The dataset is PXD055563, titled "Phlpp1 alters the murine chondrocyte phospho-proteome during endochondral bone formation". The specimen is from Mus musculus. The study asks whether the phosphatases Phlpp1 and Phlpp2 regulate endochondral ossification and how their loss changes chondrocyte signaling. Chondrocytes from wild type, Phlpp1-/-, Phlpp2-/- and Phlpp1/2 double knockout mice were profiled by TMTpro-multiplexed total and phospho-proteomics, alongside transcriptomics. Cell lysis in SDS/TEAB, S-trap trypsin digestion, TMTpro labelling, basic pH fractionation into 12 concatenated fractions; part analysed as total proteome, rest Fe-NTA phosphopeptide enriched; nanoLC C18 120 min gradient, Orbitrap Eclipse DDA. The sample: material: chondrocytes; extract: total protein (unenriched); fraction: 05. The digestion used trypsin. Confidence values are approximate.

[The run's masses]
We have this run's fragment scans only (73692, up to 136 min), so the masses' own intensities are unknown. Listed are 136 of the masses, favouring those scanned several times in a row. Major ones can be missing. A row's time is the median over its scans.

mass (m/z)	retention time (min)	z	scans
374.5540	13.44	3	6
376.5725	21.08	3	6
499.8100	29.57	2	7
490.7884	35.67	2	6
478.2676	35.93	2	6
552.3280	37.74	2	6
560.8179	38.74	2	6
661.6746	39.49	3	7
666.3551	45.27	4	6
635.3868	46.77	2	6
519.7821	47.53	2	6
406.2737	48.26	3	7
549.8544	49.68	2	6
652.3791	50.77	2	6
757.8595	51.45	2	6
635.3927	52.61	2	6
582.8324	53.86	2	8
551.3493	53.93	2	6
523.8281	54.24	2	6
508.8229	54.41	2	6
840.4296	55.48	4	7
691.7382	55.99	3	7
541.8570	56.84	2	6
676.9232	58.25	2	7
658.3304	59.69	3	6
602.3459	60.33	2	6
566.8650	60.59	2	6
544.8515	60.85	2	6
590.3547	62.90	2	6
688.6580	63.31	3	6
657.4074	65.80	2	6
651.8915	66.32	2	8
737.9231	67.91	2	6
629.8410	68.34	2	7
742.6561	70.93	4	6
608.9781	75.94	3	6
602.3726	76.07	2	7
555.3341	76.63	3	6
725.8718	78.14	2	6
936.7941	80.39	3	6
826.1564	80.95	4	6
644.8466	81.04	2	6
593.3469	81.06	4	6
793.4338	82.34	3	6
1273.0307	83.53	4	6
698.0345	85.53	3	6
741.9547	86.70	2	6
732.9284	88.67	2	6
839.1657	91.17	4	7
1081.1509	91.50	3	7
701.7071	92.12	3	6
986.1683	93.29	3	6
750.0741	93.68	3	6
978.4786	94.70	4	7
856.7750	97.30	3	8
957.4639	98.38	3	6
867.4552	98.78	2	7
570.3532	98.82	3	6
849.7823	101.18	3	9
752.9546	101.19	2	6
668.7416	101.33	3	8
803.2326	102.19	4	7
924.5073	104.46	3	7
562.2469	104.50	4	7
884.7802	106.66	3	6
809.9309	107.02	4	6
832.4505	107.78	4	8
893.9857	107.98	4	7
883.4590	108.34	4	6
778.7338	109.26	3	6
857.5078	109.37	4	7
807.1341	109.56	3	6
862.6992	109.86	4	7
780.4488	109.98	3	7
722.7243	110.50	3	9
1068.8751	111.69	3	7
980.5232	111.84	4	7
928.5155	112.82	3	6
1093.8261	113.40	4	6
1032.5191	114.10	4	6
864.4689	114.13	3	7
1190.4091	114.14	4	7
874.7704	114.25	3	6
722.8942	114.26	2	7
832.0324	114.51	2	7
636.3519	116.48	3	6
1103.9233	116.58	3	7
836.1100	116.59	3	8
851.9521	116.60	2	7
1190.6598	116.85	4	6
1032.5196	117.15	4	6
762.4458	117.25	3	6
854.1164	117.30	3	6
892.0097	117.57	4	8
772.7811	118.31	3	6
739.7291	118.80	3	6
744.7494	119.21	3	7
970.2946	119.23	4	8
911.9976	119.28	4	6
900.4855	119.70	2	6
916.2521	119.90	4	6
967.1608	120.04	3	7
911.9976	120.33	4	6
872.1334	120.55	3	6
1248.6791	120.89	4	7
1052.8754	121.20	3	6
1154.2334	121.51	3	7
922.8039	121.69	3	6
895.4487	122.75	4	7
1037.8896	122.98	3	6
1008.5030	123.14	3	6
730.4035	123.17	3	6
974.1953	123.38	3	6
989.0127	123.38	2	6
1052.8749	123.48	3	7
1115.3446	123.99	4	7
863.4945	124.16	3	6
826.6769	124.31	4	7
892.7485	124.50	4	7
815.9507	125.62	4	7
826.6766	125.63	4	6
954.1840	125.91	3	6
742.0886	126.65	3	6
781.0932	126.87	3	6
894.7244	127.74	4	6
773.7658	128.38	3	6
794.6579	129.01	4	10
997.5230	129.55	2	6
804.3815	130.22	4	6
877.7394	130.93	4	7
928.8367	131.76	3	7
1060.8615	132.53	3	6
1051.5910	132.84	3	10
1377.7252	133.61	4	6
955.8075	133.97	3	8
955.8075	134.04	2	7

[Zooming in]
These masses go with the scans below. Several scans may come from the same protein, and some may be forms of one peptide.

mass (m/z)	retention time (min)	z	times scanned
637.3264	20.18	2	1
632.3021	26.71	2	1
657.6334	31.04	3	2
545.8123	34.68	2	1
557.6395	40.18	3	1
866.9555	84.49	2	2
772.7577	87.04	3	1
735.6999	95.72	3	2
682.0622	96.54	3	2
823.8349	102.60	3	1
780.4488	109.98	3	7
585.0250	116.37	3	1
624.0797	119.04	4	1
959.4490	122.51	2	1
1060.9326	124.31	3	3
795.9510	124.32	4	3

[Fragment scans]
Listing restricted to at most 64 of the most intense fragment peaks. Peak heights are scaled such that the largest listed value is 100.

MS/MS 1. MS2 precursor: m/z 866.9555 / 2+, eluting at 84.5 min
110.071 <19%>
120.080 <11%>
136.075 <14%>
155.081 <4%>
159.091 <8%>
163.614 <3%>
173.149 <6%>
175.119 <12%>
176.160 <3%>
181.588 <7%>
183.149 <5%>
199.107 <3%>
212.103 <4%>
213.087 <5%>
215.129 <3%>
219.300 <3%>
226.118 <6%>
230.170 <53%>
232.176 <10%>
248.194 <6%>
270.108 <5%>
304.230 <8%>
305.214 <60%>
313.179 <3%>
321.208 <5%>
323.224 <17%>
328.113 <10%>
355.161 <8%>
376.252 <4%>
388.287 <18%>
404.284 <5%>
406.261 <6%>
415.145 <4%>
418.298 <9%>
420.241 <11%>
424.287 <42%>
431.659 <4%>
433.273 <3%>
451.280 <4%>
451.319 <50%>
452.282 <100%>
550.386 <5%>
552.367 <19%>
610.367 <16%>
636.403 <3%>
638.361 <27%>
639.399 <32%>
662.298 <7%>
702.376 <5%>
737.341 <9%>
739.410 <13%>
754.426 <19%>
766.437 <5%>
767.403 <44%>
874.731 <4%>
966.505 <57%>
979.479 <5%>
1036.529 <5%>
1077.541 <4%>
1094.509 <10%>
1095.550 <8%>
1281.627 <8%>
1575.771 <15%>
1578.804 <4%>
Fragment ions:
451.319  y1 +K[+304.2071]
552.367  y2 +T
639.399  y3 +S
754.426  y4 +D
966.505  y6 +PD
1095.550  y7 +E
1281.627  y8 +W
452.282  b1 +[+304.2071]-F
638.361  b2 +W
767.403  b3 +E
979.479  b5 +PD
1094.509  b6 +D
1077.541  y7-18
424.287  a1
610.367  a2
739.410  a3
213.087  PD internal
328.113  PDD internal
415.145  PDDS internal
120.080  Imm-F
159.091  Imm-W
305.214  tag ion
Leading candidate: [+304.2071]-FWEPDDSTK[+304.2071] (very strong, 99%)
From: Pumilio homolog 2 (Pum2, Q80U58)

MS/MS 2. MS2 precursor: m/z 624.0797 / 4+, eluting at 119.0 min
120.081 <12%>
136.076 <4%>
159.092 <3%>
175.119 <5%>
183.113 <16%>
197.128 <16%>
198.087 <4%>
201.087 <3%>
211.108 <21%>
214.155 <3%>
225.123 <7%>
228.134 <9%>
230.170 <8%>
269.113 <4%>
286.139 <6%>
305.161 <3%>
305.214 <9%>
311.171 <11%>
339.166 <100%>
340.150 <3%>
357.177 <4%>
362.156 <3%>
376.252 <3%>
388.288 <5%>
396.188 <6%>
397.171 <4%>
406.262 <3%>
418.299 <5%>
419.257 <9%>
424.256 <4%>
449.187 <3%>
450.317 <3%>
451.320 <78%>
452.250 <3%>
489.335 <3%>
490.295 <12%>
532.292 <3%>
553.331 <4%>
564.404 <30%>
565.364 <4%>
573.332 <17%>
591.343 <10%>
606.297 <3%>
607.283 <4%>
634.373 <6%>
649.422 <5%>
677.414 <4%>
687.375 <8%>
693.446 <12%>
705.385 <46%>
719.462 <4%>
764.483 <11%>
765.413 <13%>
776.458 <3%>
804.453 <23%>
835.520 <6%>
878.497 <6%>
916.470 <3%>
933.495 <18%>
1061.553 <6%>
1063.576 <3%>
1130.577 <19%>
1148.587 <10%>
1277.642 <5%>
Fragment ions:
451.320  y1 +K[+304.2071]
564.404  y2 +I
693.446  y3 +E
764.483  y4 +A
835.520  y5 +A
419.257  b1 +[+304.2071]-N
490.295  b2 +A
591.343  b3 +T
705.385  b4 +N
804.453  b5 +V
933.495  b6 +E
1061.553  b7 +Q
1148.587  b8 +S
573.332  b3-18
687.375  b4-18
916.470  b6-17
1130.577  b8-18
1277.642  b9-18
776.458  a5
201.087  AE internal
339.166  VEQ-18 internal
357.177  VEQ internal
120.081  Imm-F
305.214  tag ion
Leading candidate: [+304.2071]-NATNVEQSFMTMAAEIK[+304.2071] (very strong, 99%)
From: Ras-related protein Rab-1A (Rab1a, P62821)

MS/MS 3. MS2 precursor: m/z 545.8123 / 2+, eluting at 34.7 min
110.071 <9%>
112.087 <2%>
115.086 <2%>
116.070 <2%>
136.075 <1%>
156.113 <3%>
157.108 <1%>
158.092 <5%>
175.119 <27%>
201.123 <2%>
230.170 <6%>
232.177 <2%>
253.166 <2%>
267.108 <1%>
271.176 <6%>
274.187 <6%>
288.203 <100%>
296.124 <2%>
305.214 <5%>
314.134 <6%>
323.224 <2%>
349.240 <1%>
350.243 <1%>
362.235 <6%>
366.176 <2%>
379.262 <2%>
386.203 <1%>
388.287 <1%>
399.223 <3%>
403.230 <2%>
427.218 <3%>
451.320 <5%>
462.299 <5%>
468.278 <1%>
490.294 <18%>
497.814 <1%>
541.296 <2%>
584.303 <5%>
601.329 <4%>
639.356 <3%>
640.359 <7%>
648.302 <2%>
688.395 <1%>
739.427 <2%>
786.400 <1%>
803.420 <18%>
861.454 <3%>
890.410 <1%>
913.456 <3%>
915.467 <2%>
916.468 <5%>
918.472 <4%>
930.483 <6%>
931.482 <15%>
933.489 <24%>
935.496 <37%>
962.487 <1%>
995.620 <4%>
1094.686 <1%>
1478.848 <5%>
Fragment ions:
175.119  y1 +R
288.203  y2 +I
403.230  y3 +D
601.329  y5 +PT
362.235  b1 +[+304.2071]-G
490.294  b2 +Q
688.395  b4 +PT
803.420  b5 +D
157.108  y1-18
158.092  y1-17
271.176  y2-17
386.203  y3-17
584.303  y5-17
786.400  b5-17
462.299  a2
296.124  PTD-18 internal
314.134  PTD internal
427.218  PTDI internal
112.087  Imm-R-17
305.214  tag ion
Leading candidate: [+304.2071]-GQPTDIR (very strong, 98%)
From: Thymocyte selection-associated high mobility group box protein TOX (Tox, Q66JW3)

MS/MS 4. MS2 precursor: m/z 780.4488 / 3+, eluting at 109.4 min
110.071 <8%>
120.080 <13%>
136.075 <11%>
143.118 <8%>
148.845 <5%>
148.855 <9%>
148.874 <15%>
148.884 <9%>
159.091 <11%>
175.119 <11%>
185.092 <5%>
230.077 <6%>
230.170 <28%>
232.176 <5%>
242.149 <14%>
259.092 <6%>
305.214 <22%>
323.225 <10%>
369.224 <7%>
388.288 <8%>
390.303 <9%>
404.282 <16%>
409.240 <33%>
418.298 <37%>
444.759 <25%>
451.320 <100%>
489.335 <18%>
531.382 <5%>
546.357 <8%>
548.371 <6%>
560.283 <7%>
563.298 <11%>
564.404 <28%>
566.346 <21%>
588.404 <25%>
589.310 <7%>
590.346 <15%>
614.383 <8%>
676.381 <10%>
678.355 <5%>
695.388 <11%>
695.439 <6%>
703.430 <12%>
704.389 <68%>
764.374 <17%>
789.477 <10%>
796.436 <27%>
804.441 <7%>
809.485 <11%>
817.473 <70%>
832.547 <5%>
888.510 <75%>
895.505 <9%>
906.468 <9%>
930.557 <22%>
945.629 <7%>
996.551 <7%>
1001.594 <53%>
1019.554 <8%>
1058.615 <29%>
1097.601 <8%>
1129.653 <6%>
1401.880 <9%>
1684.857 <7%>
Fragment ions:
451.320  y1 +K[+304.2071]
566.346  y2 +D
695.388  y3 +E
796.436  y4 +T
895.505  y5 +V
996.551  y6 +T
1097.601  y7 +T
404.282  b1 +[+304.2071]-V
590.346  b3 +AD
704.389  b4 +N
817.473  b5 +L
888.510  b6 +A
1001.594  b7 +I
1129.653  b8 +Q
789.477  a5
230.077  DN internal
242.149  IQ internal
305.214  tag ion
Leading candidate: [+304.2071]-VADNLAIQLTTVTEDK[+304.2071] (very strong, 99%)
From: Interleukin enhancer-binding factor 3 (Ilf3, Q9Z1X4)

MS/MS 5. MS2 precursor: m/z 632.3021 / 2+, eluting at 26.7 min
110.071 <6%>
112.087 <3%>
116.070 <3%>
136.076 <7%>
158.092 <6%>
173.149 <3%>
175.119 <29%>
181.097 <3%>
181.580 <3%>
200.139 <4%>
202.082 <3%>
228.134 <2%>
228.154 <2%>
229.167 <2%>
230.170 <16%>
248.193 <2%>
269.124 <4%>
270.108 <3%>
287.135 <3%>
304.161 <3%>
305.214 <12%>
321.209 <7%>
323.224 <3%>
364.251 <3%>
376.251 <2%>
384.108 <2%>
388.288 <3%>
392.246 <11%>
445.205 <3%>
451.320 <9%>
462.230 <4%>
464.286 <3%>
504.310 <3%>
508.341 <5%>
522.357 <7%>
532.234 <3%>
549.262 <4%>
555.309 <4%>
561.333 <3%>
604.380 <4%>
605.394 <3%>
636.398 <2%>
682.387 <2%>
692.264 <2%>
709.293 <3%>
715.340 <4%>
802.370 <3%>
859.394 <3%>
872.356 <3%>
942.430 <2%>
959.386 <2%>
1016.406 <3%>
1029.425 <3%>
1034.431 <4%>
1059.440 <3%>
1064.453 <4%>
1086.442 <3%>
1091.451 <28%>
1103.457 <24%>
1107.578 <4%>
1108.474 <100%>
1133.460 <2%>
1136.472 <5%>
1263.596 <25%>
Fragment ions:
175.119  y1 +R
304.161  y2 +E
462.230  y4 +GT
549.262  y5 +S
709.293  y6 +C[+57.0215]
872.356  y7 +Y
392.246  b1 +[+304.2071]-S
555.309  b2 +Y
715.340  b3 +C[+57.0215]
802.370  b4 +S
859.394  b5 +G
158.092  y1-17
287.135  y2-17
445.205  y4-17
532.234  y5-17
692.264  y6-17
942.430  b6-18
364.251  a1
1263.596  precursor
112.087  Imm-R-17
136.076  Imm-Y
305.214  tag ion
Leading candidate: [+304.2071]-SYC[+57.0215]SGTER (very strong, 99%)
From: E3 ubiquitin-protein ligase ZFP91 (Zfp91, Q62511)

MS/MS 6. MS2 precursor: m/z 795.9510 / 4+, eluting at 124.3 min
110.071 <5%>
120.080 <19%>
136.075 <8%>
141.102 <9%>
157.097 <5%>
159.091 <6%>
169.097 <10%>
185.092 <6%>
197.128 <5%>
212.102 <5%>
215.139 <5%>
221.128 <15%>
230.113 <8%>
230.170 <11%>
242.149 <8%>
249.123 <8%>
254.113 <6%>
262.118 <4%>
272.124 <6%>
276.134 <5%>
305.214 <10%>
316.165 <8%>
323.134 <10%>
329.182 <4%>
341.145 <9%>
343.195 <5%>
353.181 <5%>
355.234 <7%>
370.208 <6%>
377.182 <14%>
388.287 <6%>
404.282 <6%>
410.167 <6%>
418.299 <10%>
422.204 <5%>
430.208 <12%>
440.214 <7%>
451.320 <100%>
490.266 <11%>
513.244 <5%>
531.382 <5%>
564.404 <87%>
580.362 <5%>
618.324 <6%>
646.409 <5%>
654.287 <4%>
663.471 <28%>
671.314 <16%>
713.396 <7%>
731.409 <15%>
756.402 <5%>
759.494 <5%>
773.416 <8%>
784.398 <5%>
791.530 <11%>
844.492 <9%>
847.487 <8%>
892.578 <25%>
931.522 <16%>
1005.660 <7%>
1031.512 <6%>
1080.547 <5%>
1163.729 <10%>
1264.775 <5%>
Fragment ions:
451.320  y1 +K[+304.2071]
564.404  y2 +I
663.471  y3 +V
791.530  y4 +Q
892.578  y5 +T
1005.660  y6 +I
1163.729  y8 +GT
1264.775  y9 +T
847.487  y13^2
249.123  b2 +TF
377.182  b3 +Q
490.266  b4 +L
618.324  b5 +Q
731.409  b6 +L
844.492  b7 +L
931.522  b8 +S
713.396  b6-18
221.128  a2
141.102  PA-28 internal
157.097  SP-28 internal
169.097  PA internal
185.092  SP internal
197.128  VP internal
212.102  TQ-18 internal
215.139  TI internal
230.113  TQ internal
242.149  QL internal
254.113  SPS-18 internal
262.118  FN internal
272.124  SPS internal
276.134  FQ internal
316.165  PAF internal
329.182  TQV internal
343.195  ITQ internal
355.234  LQL internal
370.208  QLQ internal
430.208  PAFN internal
120.080  Imm-F
305.214  tag ion
Leading candidate: TFQLQLLSPSSSVVPAFNTGTITQVIK[+304.2071] (very strong, 99%)
From: AP-1 complex subunit gamma-1 (Ap1g1, P22892)

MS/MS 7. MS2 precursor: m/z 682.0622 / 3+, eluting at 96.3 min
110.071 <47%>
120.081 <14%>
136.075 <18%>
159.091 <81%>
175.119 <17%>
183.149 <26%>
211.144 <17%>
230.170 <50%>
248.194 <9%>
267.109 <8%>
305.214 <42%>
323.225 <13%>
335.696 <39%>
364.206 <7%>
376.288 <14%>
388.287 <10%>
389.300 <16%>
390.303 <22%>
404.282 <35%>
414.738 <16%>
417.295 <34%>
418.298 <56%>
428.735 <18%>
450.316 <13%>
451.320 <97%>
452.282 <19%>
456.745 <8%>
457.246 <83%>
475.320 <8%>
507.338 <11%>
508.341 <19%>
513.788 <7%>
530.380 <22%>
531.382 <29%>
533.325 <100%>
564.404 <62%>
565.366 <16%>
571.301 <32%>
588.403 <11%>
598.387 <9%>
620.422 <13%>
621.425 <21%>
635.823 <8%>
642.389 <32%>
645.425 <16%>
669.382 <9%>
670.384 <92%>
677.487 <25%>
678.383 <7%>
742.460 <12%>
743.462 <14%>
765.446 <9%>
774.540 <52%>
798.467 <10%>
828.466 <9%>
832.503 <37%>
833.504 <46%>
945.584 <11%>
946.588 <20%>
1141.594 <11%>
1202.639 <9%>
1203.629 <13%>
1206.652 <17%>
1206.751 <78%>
Fragment ions:
451.320  y1 +K[+304.2071]
564.404  y2 +L
404.282  b1 +[+304.2071]-V
533.325  b2 +E
670.384  b3 +H
335.696  b3^2
428.735  b4^2 +W
457.246  b5^2 +G
513.788  b6^2 +L
376.288  a1
642.389  a3
267.109  EH internal
110.071  Imm-H
159.091  Imm-W
305.214  tag ion
Leading candidate: [+304.2071]-VEHWGLEEPVLK[+304.2071] (very strong, 99%)
From: H-2 class II histocompatibility antigen, A-B alpha chain (H2-Aa, P14434) (or a close relative)

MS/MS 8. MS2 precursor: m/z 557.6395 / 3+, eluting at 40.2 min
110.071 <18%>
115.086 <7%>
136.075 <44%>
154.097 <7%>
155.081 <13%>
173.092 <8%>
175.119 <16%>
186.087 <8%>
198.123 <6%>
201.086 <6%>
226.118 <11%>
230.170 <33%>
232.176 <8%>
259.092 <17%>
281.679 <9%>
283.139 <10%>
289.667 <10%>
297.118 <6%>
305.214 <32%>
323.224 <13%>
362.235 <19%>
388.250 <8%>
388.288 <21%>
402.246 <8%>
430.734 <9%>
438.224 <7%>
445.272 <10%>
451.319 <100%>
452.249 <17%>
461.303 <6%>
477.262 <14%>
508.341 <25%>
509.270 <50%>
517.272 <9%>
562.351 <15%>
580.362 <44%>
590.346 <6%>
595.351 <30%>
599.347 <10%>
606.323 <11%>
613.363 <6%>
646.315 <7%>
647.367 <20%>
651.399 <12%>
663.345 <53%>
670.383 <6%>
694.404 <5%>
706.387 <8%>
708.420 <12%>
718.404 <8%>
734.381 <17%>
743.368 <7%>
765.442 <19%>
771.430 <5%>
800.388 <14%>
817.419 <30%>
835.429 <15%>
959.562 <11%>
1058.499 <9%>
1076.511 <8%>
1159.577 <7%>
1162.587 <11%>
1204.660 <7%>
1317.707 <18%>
Fragment ions:
451.319  y1 +K[+304.2071]
580.362  y2 +E
651.399  y3 +A
708.420  y4 +G
765.442  y5 +G
452.249  b1 +[+304.2071]-M[+15.9949]
509.270  b2 +G
606.323  b3 +P
663.345  b4 +G
734.381  b5 +A
835.429  b6 +T
562.351  y2-18
281.679  y2-18^2
445.272  b2-64
599.347  b4-64
670.383  b5-64
771.430  b6-64
817.419  b6-18
706.387  a5
186.087  AGG internal
226.118  PGA internal
283.139  GPGA internal
305.214  tag ion
Leading candidate: [+304.2071]-M[+15.9949]GPGATAGGAEK[+304.2071] (very strong, 99%)
From: Ras-related protein Rab-1A (Rab1a, P62821)

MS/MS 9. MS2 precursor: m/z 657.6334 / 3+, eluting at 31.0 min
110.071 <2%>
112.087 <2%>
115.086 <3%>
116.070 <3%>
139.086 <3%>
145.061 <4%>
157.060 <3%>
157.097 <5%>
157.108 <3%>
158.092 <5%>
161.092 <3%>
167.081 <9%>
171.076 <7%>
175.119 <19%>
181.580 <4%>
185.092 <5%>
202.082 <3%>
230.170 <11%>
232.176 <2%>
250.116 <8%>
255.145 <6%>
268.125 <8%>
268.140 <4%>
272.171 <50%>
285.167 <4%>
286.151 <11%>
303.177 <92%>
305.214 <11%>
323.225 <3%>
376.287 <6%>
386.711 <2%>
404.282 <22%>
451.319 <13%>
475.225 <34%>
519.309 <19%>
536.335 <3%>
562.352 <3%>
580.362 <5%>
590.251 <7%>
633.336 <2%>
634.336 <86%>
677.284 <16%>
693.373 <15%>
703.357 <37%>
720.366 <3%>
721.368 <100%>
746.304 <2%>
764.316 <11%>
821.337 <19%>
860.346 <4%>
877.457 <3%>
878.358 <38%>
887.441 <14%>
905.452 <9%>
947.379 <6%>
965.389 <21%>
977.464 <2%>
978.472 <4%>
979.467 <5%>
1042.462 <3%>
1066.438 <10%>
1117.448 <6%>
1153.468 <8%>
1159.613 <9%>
Fragment ions:
175.119  y1 +R
303.177  y2 +Q
475.225  y4 +GD
590.251  y5 +D
677.284  y6 +S
764.316  y7 +S
821.337  y8 +G
878.358  y9 +G
965.389  y10 +S
1066.438  y11 +T
1153.468  y12 +S
404.282  b1 +[+304.2071]-V
519.309  b2 +D
634.336  b3 +D
721.368  b4 +S
905.452  b6 +PS
157.108  y1-18
158.092  y1-17
285.167  y2-18
286.151  y2-17
746.304  y7-18
860.346  y9-18
947.379  y10-18
703.357  b4-18
887.441  b6-18
376.287  a1
693.373  a4
877.457  a6
145.061  SG internal
157.097  SP-28 internal
167.081  SP-18 internal
185.092  SP internal
202.082  SGG internal
112.087  Imm-R-17
305.214  tag ion
Leading candidate: [+304.2071]-VDDSPSTSGGSSDGDQR (very strong, 99%)
From: Ubiquitin-conjugating enzyme E2 E2 (Ube2e2, Q91W82)

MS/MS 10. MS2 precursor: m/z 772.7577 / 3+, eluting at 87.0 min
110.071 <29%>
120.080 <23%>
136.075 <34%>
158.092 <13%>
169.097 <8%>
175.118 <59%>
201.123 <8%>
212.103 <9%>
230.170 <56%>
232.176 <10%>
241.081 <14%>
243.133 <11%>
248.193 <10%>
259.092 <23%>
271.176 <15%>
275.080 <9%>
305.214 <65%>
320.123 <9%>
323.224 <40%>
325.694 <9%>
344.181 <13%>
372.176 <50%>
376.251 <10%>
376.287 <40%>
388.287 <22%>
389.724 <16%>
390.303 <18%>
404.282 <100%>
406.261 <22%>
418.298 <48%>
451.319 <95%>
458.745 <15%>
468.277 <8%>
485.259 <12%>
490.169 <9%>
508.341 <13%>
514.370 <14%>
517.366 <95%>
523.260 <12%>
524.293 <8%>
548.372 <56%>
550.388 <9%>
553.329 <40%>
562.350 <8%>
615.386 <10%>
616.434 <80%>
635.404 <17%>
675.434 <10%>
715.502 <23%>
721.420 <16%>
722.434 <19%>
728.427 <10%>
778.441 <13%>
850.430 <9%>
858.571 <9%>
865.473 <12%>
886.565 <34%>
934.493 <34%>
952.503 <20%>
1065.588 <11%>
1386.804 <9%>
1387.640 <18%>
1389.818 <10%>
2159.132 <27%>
Fragment ions:
451.319  y1 +K[+304.2071]
548.372  y2 +P
635.404  y3 +S
722.434  y4 +S
406.261  b1 +[+304.2071]-T
553.329  b2 +F
721.420  b4 +PA
778.441  b5 +G
865.473  b6 +S
952.503  b7 +S
1065.588  b8 +L
934.493  b7-18
372.176  LEE internal
120.080  Imm-F
305.214  tag ion
Leading candidate: [+304.2071]-TFPAGSSLEEASLSSPK[+304.2071] (very strong, 99%)
From: HEAT repeat-containing protein 6 (Heatr6, Q6P1G0)

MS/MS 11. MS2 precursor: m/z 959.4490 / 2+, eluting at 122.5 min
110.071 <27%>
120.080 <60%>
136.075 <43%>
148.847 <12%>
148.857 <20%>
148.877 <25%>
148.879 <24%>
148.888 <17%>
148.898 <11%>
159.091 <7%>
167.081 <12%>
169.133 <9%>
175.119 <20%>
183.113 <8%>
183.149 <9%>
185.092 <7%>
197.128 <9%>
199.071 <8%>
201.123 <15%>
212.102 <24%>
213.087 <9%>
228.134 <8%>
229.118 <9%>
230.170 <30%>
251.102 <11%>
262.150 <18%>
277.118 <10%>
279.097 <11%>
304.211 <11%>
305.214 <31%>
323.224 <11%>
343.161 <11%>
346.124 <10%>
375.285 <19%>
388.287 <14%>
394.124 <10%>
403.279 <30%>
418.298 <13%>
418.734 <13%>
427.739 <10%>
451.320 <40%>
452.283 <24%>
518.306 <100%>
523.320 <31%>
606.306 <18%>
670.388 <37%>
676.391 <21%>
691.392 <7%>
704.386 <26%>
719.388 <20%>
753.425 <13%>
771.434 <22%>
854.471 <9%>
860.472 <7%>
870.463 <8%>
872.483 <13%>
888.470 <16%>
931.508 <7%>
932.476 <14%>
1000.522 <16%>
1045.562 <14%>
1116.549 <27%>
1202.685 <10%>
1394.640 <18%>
Fragment ions: no assignments
Leading candidate: unknown

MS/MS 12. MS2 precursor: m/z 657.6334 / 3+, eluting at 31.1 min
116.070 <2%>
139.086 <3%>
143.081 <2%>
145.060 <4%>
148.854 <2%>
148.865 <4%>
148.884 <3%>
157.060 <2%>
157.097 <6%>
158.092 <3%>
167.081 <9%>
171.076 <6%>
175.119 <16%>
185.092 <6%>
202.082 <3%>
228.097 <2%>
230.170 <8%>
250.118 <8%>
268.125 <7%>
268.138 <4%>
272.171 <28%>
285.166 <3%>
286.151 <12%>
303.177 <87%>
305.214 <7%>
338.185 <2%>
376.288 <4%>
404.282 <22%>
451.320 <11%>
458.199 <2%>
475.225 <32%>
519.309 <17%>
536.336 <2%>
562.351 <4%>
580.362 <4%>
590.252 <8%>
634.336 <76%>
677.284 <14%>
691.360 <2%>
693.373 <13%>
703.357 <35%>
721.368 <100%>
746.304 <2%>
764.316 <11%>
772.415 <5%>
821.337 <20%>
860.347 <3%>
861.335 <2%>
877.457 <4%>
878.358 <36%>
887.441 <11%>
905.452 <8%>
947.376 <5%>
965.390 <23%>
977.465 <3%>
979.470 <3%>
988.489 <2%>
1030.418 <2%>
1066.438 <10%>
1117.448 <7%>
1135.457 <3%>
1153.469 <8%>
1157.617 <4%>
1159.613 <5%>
Same precursor as scan 9 and at about the same time. The peaks in common include that scan's y5, y6, y7, y8, y9, y10, y11 and y12.
Fragment ions:
175.119  y1 +R
303.177  y2 +Q
475.225  y4 +GD
590.252  y5 +D
677.284  y6 +S
764.316  y7 +S
821.337  y8 +G
878.358  y9 +G
965.390  y10 +S
1066.438  y11 +T
1153.469  y12 +S
404.282  b1 +[+304.2071]-V
519.309  b2 +D
634.336  b3 +D
721.368  b4 +S
905.452  b6 +PS
158.092  y1-17
285.166  y2-18
286.151  y2-17
458.199  y4-17
746.304  y7-18
860.347  y9-18
861.335  y9-17
947.376  y10-18
1135.457  y12-18
703.357  b4-18
887.441  b6-18
988.489  b7-18
376.288  a1
693.373  a4
877.457  a6
145.060  SG internal
157.097  SP-28 internal
167.081  SP-18 internal
185.092  SP internal
202.082  SGG internal
305.214  tag ion
Leading candidate: [+304.2071]-VDDSPSTSGGSSDGDQR (very strong, 99%)
From: Ubiquitin-conjugating enzyme E2 E2 (Ube2e2, Q91W82)

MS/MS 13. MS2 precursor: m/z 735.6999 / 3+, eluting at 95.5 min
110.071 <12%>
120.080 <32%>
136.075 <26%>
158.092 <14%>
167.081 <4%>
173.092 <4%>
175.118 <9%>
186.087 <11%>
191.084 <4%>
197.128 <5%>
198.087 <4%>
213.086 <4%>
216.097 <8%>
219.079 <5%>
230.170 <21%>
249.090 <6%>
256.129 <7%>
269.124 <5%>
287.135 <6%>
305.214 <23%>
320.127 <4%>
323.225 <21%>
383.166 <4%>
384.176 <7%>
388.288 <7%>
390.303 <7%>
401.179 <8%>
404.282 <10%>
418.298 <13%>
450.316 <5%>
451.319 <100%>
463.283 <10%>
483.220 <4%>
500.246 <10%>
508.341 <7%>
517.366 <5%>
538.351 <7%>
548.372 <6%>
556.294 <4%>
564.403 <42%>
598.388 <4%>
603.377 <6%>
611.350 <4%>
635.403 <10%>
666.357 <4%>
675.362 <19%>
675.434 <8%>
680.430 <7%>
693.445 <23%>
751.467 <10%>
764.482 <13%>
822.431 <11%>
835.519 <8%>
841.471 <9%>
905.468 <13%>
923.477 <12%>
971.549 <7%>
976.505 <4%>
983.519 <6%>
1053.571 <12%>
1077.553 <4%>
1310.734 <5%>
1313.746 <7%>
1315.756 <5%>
Against scan 2, this peptide measures about 288.21 Da lighter. Shared peaks include that scan's y1, y2, y3, y4 and y5.
Fragment ions:
451.319  y1 +K[+304.2071]
564.403  y2 +I
693.445  y3 +E
764.482  y4 +A
835.519  y5 +A
186.087  b2 +NA
287.135  b3 +T
401.179  b4 +N
500.246  b5 +V
675.434  y3-18
269.124  b3-18
383.166  b4-18
483.220  b5-17
158.092  a2
173.092  AT internal
191.084  M[+15.9949]A-28 internal
198.087  TN-18 internal
216.097  TN internal
219.079  M[+15.9949]A internal
249.090  TM[+15.9949] internal
320.127  TM[+15.9949]A internal
120.080  Imm-F
305.214  tag ion
Leading candidate: NATNVEQSFMTM[+15.9949]AAEIK[+304.2071] (weak, 55%) or NATNVEQSFM[+15.9949]TMAAEIK[+304.2071] (weak, 40%)
From: Ras-related protein Rab-1A (Rab1a, P62821)

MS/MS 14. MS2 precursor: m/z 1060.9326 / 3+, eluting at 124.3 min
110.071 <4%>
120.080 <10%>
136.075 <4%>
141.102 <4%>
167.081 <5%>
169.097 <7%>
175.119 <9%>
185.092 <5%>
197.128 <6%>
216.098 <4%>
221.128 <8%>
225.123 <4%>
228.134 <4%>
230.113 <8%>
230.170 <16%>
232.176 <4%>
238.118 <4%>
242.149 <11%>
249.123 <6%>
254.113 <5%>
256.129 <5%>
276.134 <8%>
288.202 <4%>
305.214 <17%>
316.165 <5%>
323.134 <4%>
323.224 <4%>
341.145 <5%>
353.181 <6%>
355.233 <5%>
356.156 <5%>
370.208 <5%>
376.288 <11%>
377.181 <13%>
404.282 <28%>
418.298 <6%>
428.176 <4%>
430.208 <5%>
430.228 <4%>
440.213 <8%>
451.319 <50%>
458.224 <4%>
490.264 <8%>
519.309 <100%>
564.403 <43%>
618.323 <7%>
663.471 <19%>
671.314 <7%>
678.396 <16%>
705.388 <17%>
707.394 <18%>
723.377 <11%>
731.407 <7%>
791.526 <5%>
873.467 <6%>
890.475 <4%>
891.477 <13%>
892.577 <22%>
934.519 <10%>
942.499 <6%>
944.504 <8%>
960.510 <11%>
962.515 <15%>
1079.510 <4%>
The same neutral mass as scan 6, in a different charge state and at about the same time. Recurring here: that scan's b4, b5, b6, y1, y2, y3, y4 and y5.
Fragment ions:
451.319  y1 +K[+304.2071]
564.403  y2 +I
663.471  y3 +V
791.526  y4 +Q
892.577  y5 +T
249.123  b2 +TF
377.181  b3 +Q
490.264  b4 +L
618.323  b5 +Q
731.407  b6 +L
221.128  a2
316.165  PAF internal
355.233  LQL internal
370.208  QLQ internal
430.208  PAFN internal
458.224  PSSSV internal
120.080  Imm-F
305.214  tag ion
Leading candidate: TFQLQLLSPSSSVVPAFNTGTITQVIK[+304.2071] (strong, 90%)
From: AP-1 complex subunit gamma-1 (Ap1g1, P22892)

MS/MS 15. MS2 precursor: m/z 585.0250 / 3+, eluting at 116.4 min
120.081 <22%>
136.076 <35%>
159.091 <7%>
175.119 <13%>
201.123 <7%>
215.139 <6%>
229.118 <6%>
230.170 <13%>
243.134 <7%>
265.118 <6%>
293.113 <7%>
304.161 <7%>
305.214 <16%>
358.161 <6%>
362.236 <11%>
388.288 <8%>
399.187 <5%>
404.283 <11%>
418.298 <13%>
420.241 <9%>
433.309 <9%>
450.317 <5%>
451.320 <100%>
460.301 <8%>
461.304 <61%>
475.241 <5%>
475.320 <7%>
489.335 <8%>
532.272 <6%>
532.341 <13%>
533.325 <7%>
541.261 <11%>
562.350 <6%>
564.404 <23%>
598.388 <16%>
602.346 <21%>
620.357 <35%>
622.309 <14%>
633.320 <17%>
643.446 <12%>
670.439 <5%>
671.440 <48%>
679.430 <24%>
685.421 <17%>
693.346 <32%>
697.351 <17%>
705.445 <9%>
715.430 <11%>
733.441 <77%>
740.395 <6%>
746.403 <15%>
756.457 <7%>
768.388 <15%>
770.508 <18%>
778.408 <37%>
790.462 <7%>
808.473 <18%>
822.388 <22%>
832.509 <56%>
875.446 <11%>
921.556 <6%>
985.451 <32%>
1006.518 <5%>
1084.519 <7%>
Fragment ions:
451.320  y1 +K[+304.2071]
564.404  y2 +L
679.430  y3 +D
808.473  y4 +E
921.556  y5 +I
420.241  b1 +[+304.2071]-D
533.325  b2 +I
620.357  b3 +S
733.441  b4 +L
832.509  b5 +V
433.309  y1-18
790.462  y4-18
602.346  b3-18
715.430  b4-18
705.445  a4
358.161  IED internal
305.214  tag ion
Leading candidate: [+304.2071]-DISLVIEDLK[+304.2071] (very strong, 99%)
From: HAUS augmin-like complex subunit 1 (Haus1, Q8BHX1)
Looks chimeric with: [+304.2071]-GVPLVYEAFNWR [z=3] - y1 175.119, b2 461.304, y3 475.241, y4 622.309, b4 671.440, y5 693.346, b5 770.508, y6 822.388, y7 985.451, y8 1084.519

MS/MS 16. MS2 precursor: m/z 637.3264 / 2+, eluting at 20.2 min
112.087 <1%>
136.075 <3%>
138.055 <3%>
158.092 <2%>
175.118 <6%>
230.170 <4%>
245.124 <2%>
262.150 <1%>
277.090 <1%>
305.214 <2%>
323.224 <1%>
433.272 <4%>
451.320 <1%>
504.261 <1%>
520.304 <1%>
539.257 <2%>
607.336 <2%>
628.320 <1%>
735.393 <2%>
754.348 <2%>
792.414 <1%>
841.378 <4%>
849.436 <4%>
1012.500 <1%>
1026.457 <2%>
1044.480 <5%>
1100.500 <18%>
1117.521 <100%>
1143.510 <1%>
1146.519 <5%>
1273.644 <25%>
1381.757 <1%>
Fragment ions:
175.118  y1 +R
262.150  y2 +S
539.257  y5 +GGY
754.348  y7 +SQ
841.378  y8 +S
433.272  b1 +[+304.2071]-Q
520.304  b2 +S
607.336  b3 +S
735.393  b4 +Q
792.414  b5 +G
849.436  b6 +G
1012.500  b7 +Y
158.092  y1-17
245.124  y2-17
628.320  precursor-18^2
1273.644  precursor
112.087  Imm-R-17
136.075  Imm-Y
305.214  tag ion
Leading candidate: [+304.2071]-QSSQGGYSR (very strong, 99%)
From: Interleukin enhancer-binding factor 3 (Ilf3, Q9Z1X4)

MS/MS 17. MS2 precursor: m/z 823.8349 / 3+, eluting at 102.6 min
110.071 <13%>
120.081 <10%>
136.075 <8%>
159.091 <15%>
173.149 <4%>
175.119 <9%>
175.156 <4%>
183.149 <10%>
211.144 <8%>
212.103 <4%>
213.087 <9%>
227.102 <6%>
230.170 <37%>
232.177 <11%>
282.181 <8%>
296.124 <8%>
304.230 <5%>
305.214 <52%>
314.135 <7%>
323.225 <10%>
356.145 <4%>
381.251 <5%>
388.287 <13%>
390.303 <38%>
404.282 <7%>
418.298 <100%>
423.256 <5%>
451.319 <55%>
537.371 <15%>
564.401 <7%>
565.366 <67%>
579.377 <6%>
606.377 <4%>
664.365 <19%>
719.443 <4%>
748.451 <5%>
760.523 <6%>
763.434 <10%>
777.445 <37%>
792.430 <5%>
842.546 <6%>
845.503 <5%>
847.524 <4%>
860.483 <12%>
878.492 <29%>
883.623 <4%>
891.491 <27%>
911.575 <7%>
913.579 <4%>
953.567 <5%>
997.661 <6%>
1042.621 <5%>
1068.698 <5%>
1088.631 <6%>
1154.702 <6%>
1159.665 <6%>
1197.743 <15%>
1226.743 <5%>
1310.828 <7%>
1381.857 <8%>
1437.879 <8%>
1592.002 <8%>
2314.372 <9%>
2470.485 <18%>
Fragment ions:
451.319  y1 +K[+304.2071]
883.623  y2 +K[+304.2071]
997.661  y3 +N
1068.698  y4 +A
1197.743  y5 +E
1310.828  y6 +L
1381.857  y7 +A
1592.002  y9 +PL
418.298  b1 +[+304.2071]-L
565.366  b2 +F
777.445  b4 +PD
878.492  b5 +T
1088.631  b7 +PL
1159.665  b8 +A
860.483  b5-18
390.303  a1
537.371  a2
183.149  PL-28 internal
211.144  PL internal
213.087  PD internal
282.181  PLA internal
296.124  PDT-18 internal
314.135  PDT internal
120.081  Imm-F
305.214  tag ion
Leading candidate: [+304.2071]-LFPDTPLALEANK[+304.2071]K[+304.2071] (very strong, 99%)
From: Interleukin enhancer-binding factor 3 (Ilf3, Q9Z1X4)

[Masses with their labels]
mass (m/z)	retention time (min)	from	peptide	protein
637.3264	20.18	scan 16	[+304.2071]-QSSQGGYSR	Ilf3
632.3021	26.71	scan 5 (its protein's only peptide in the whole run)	[+304.2071]-SYC[+57.0215]SGTER	Zfp91 (rests on one peptide)
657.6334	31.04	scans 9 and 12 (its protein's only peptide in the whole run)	[+304.2071]-VDDSPSTSGGSSDGDQR	Ube2e2 (rests on one peptide)
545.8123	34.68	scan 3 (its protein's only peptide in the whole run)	[+304.2071]-GQPTDIR	Tox (rests on one peptide)
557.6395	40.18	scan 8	[+304.2071]-M[+15.9949]GPGATAGGAEK[+304.2071]	Rab1a
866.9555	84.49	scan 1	[+304.2071]-FWEPDDSTK[+304.2071]	Pum2
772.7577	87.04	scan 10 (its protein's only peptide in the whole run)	[+304.2071]-TFPAGSSLEEASLSSPK[+304.2071]	Heatr6 (rests on one peptide)
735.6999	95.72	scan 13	NATNVEQSFMTM[+15.9949]AAEIK[+304.2071] (site uncertain)	Rab1a
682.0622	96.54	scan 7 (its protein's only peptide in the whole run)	[+304.2071]-VEHWGLEEPVLK[+304.2071]	H2-Aa (or a close relative) (rests on one peptide)
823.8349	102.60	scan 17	[+304.2071]-LFPDTPLALEANK[+304.2071]K[+304.2071]	Ilf3
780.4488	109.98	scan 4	[+304.2071]-VADNLAIQLTTVTEDK[+304.2071]	Ilf3
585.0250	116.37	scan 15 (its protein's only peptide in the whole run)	[+304.2071]-DISLVIEDLK[+304.2071]	Haus1 (rests on one peptide)
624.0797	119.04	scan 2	[+304.2071]-NATNVEQSFMTMAAEIK[+304.2071]	Rab1a
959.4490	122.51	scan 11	unknown	-
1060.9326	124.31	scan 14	TFQLQLLSPSSSVVPAFNTGTITQVIK[+304.2071]	Ap1g1
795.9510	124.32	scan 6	TFQLQLLSPSSSVVPAFNTGTITQVIK[+304.2071]	Ap1g1

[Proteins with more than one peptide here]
- Scans 2, 8 and 13: 2 peptides of Ras-related protein Rab-1A (Rab1a, P62821). These scans cover residues 157-173 and 176-187 of its 205 residues.
- Scans 4, 16 and 17: 3 peptides of Interleukin enhancer-binding factor 3 (Ilf3, Q9Z1X4). These scans cover residues 128-143, 588-601 and 879-887 of its 898 residues.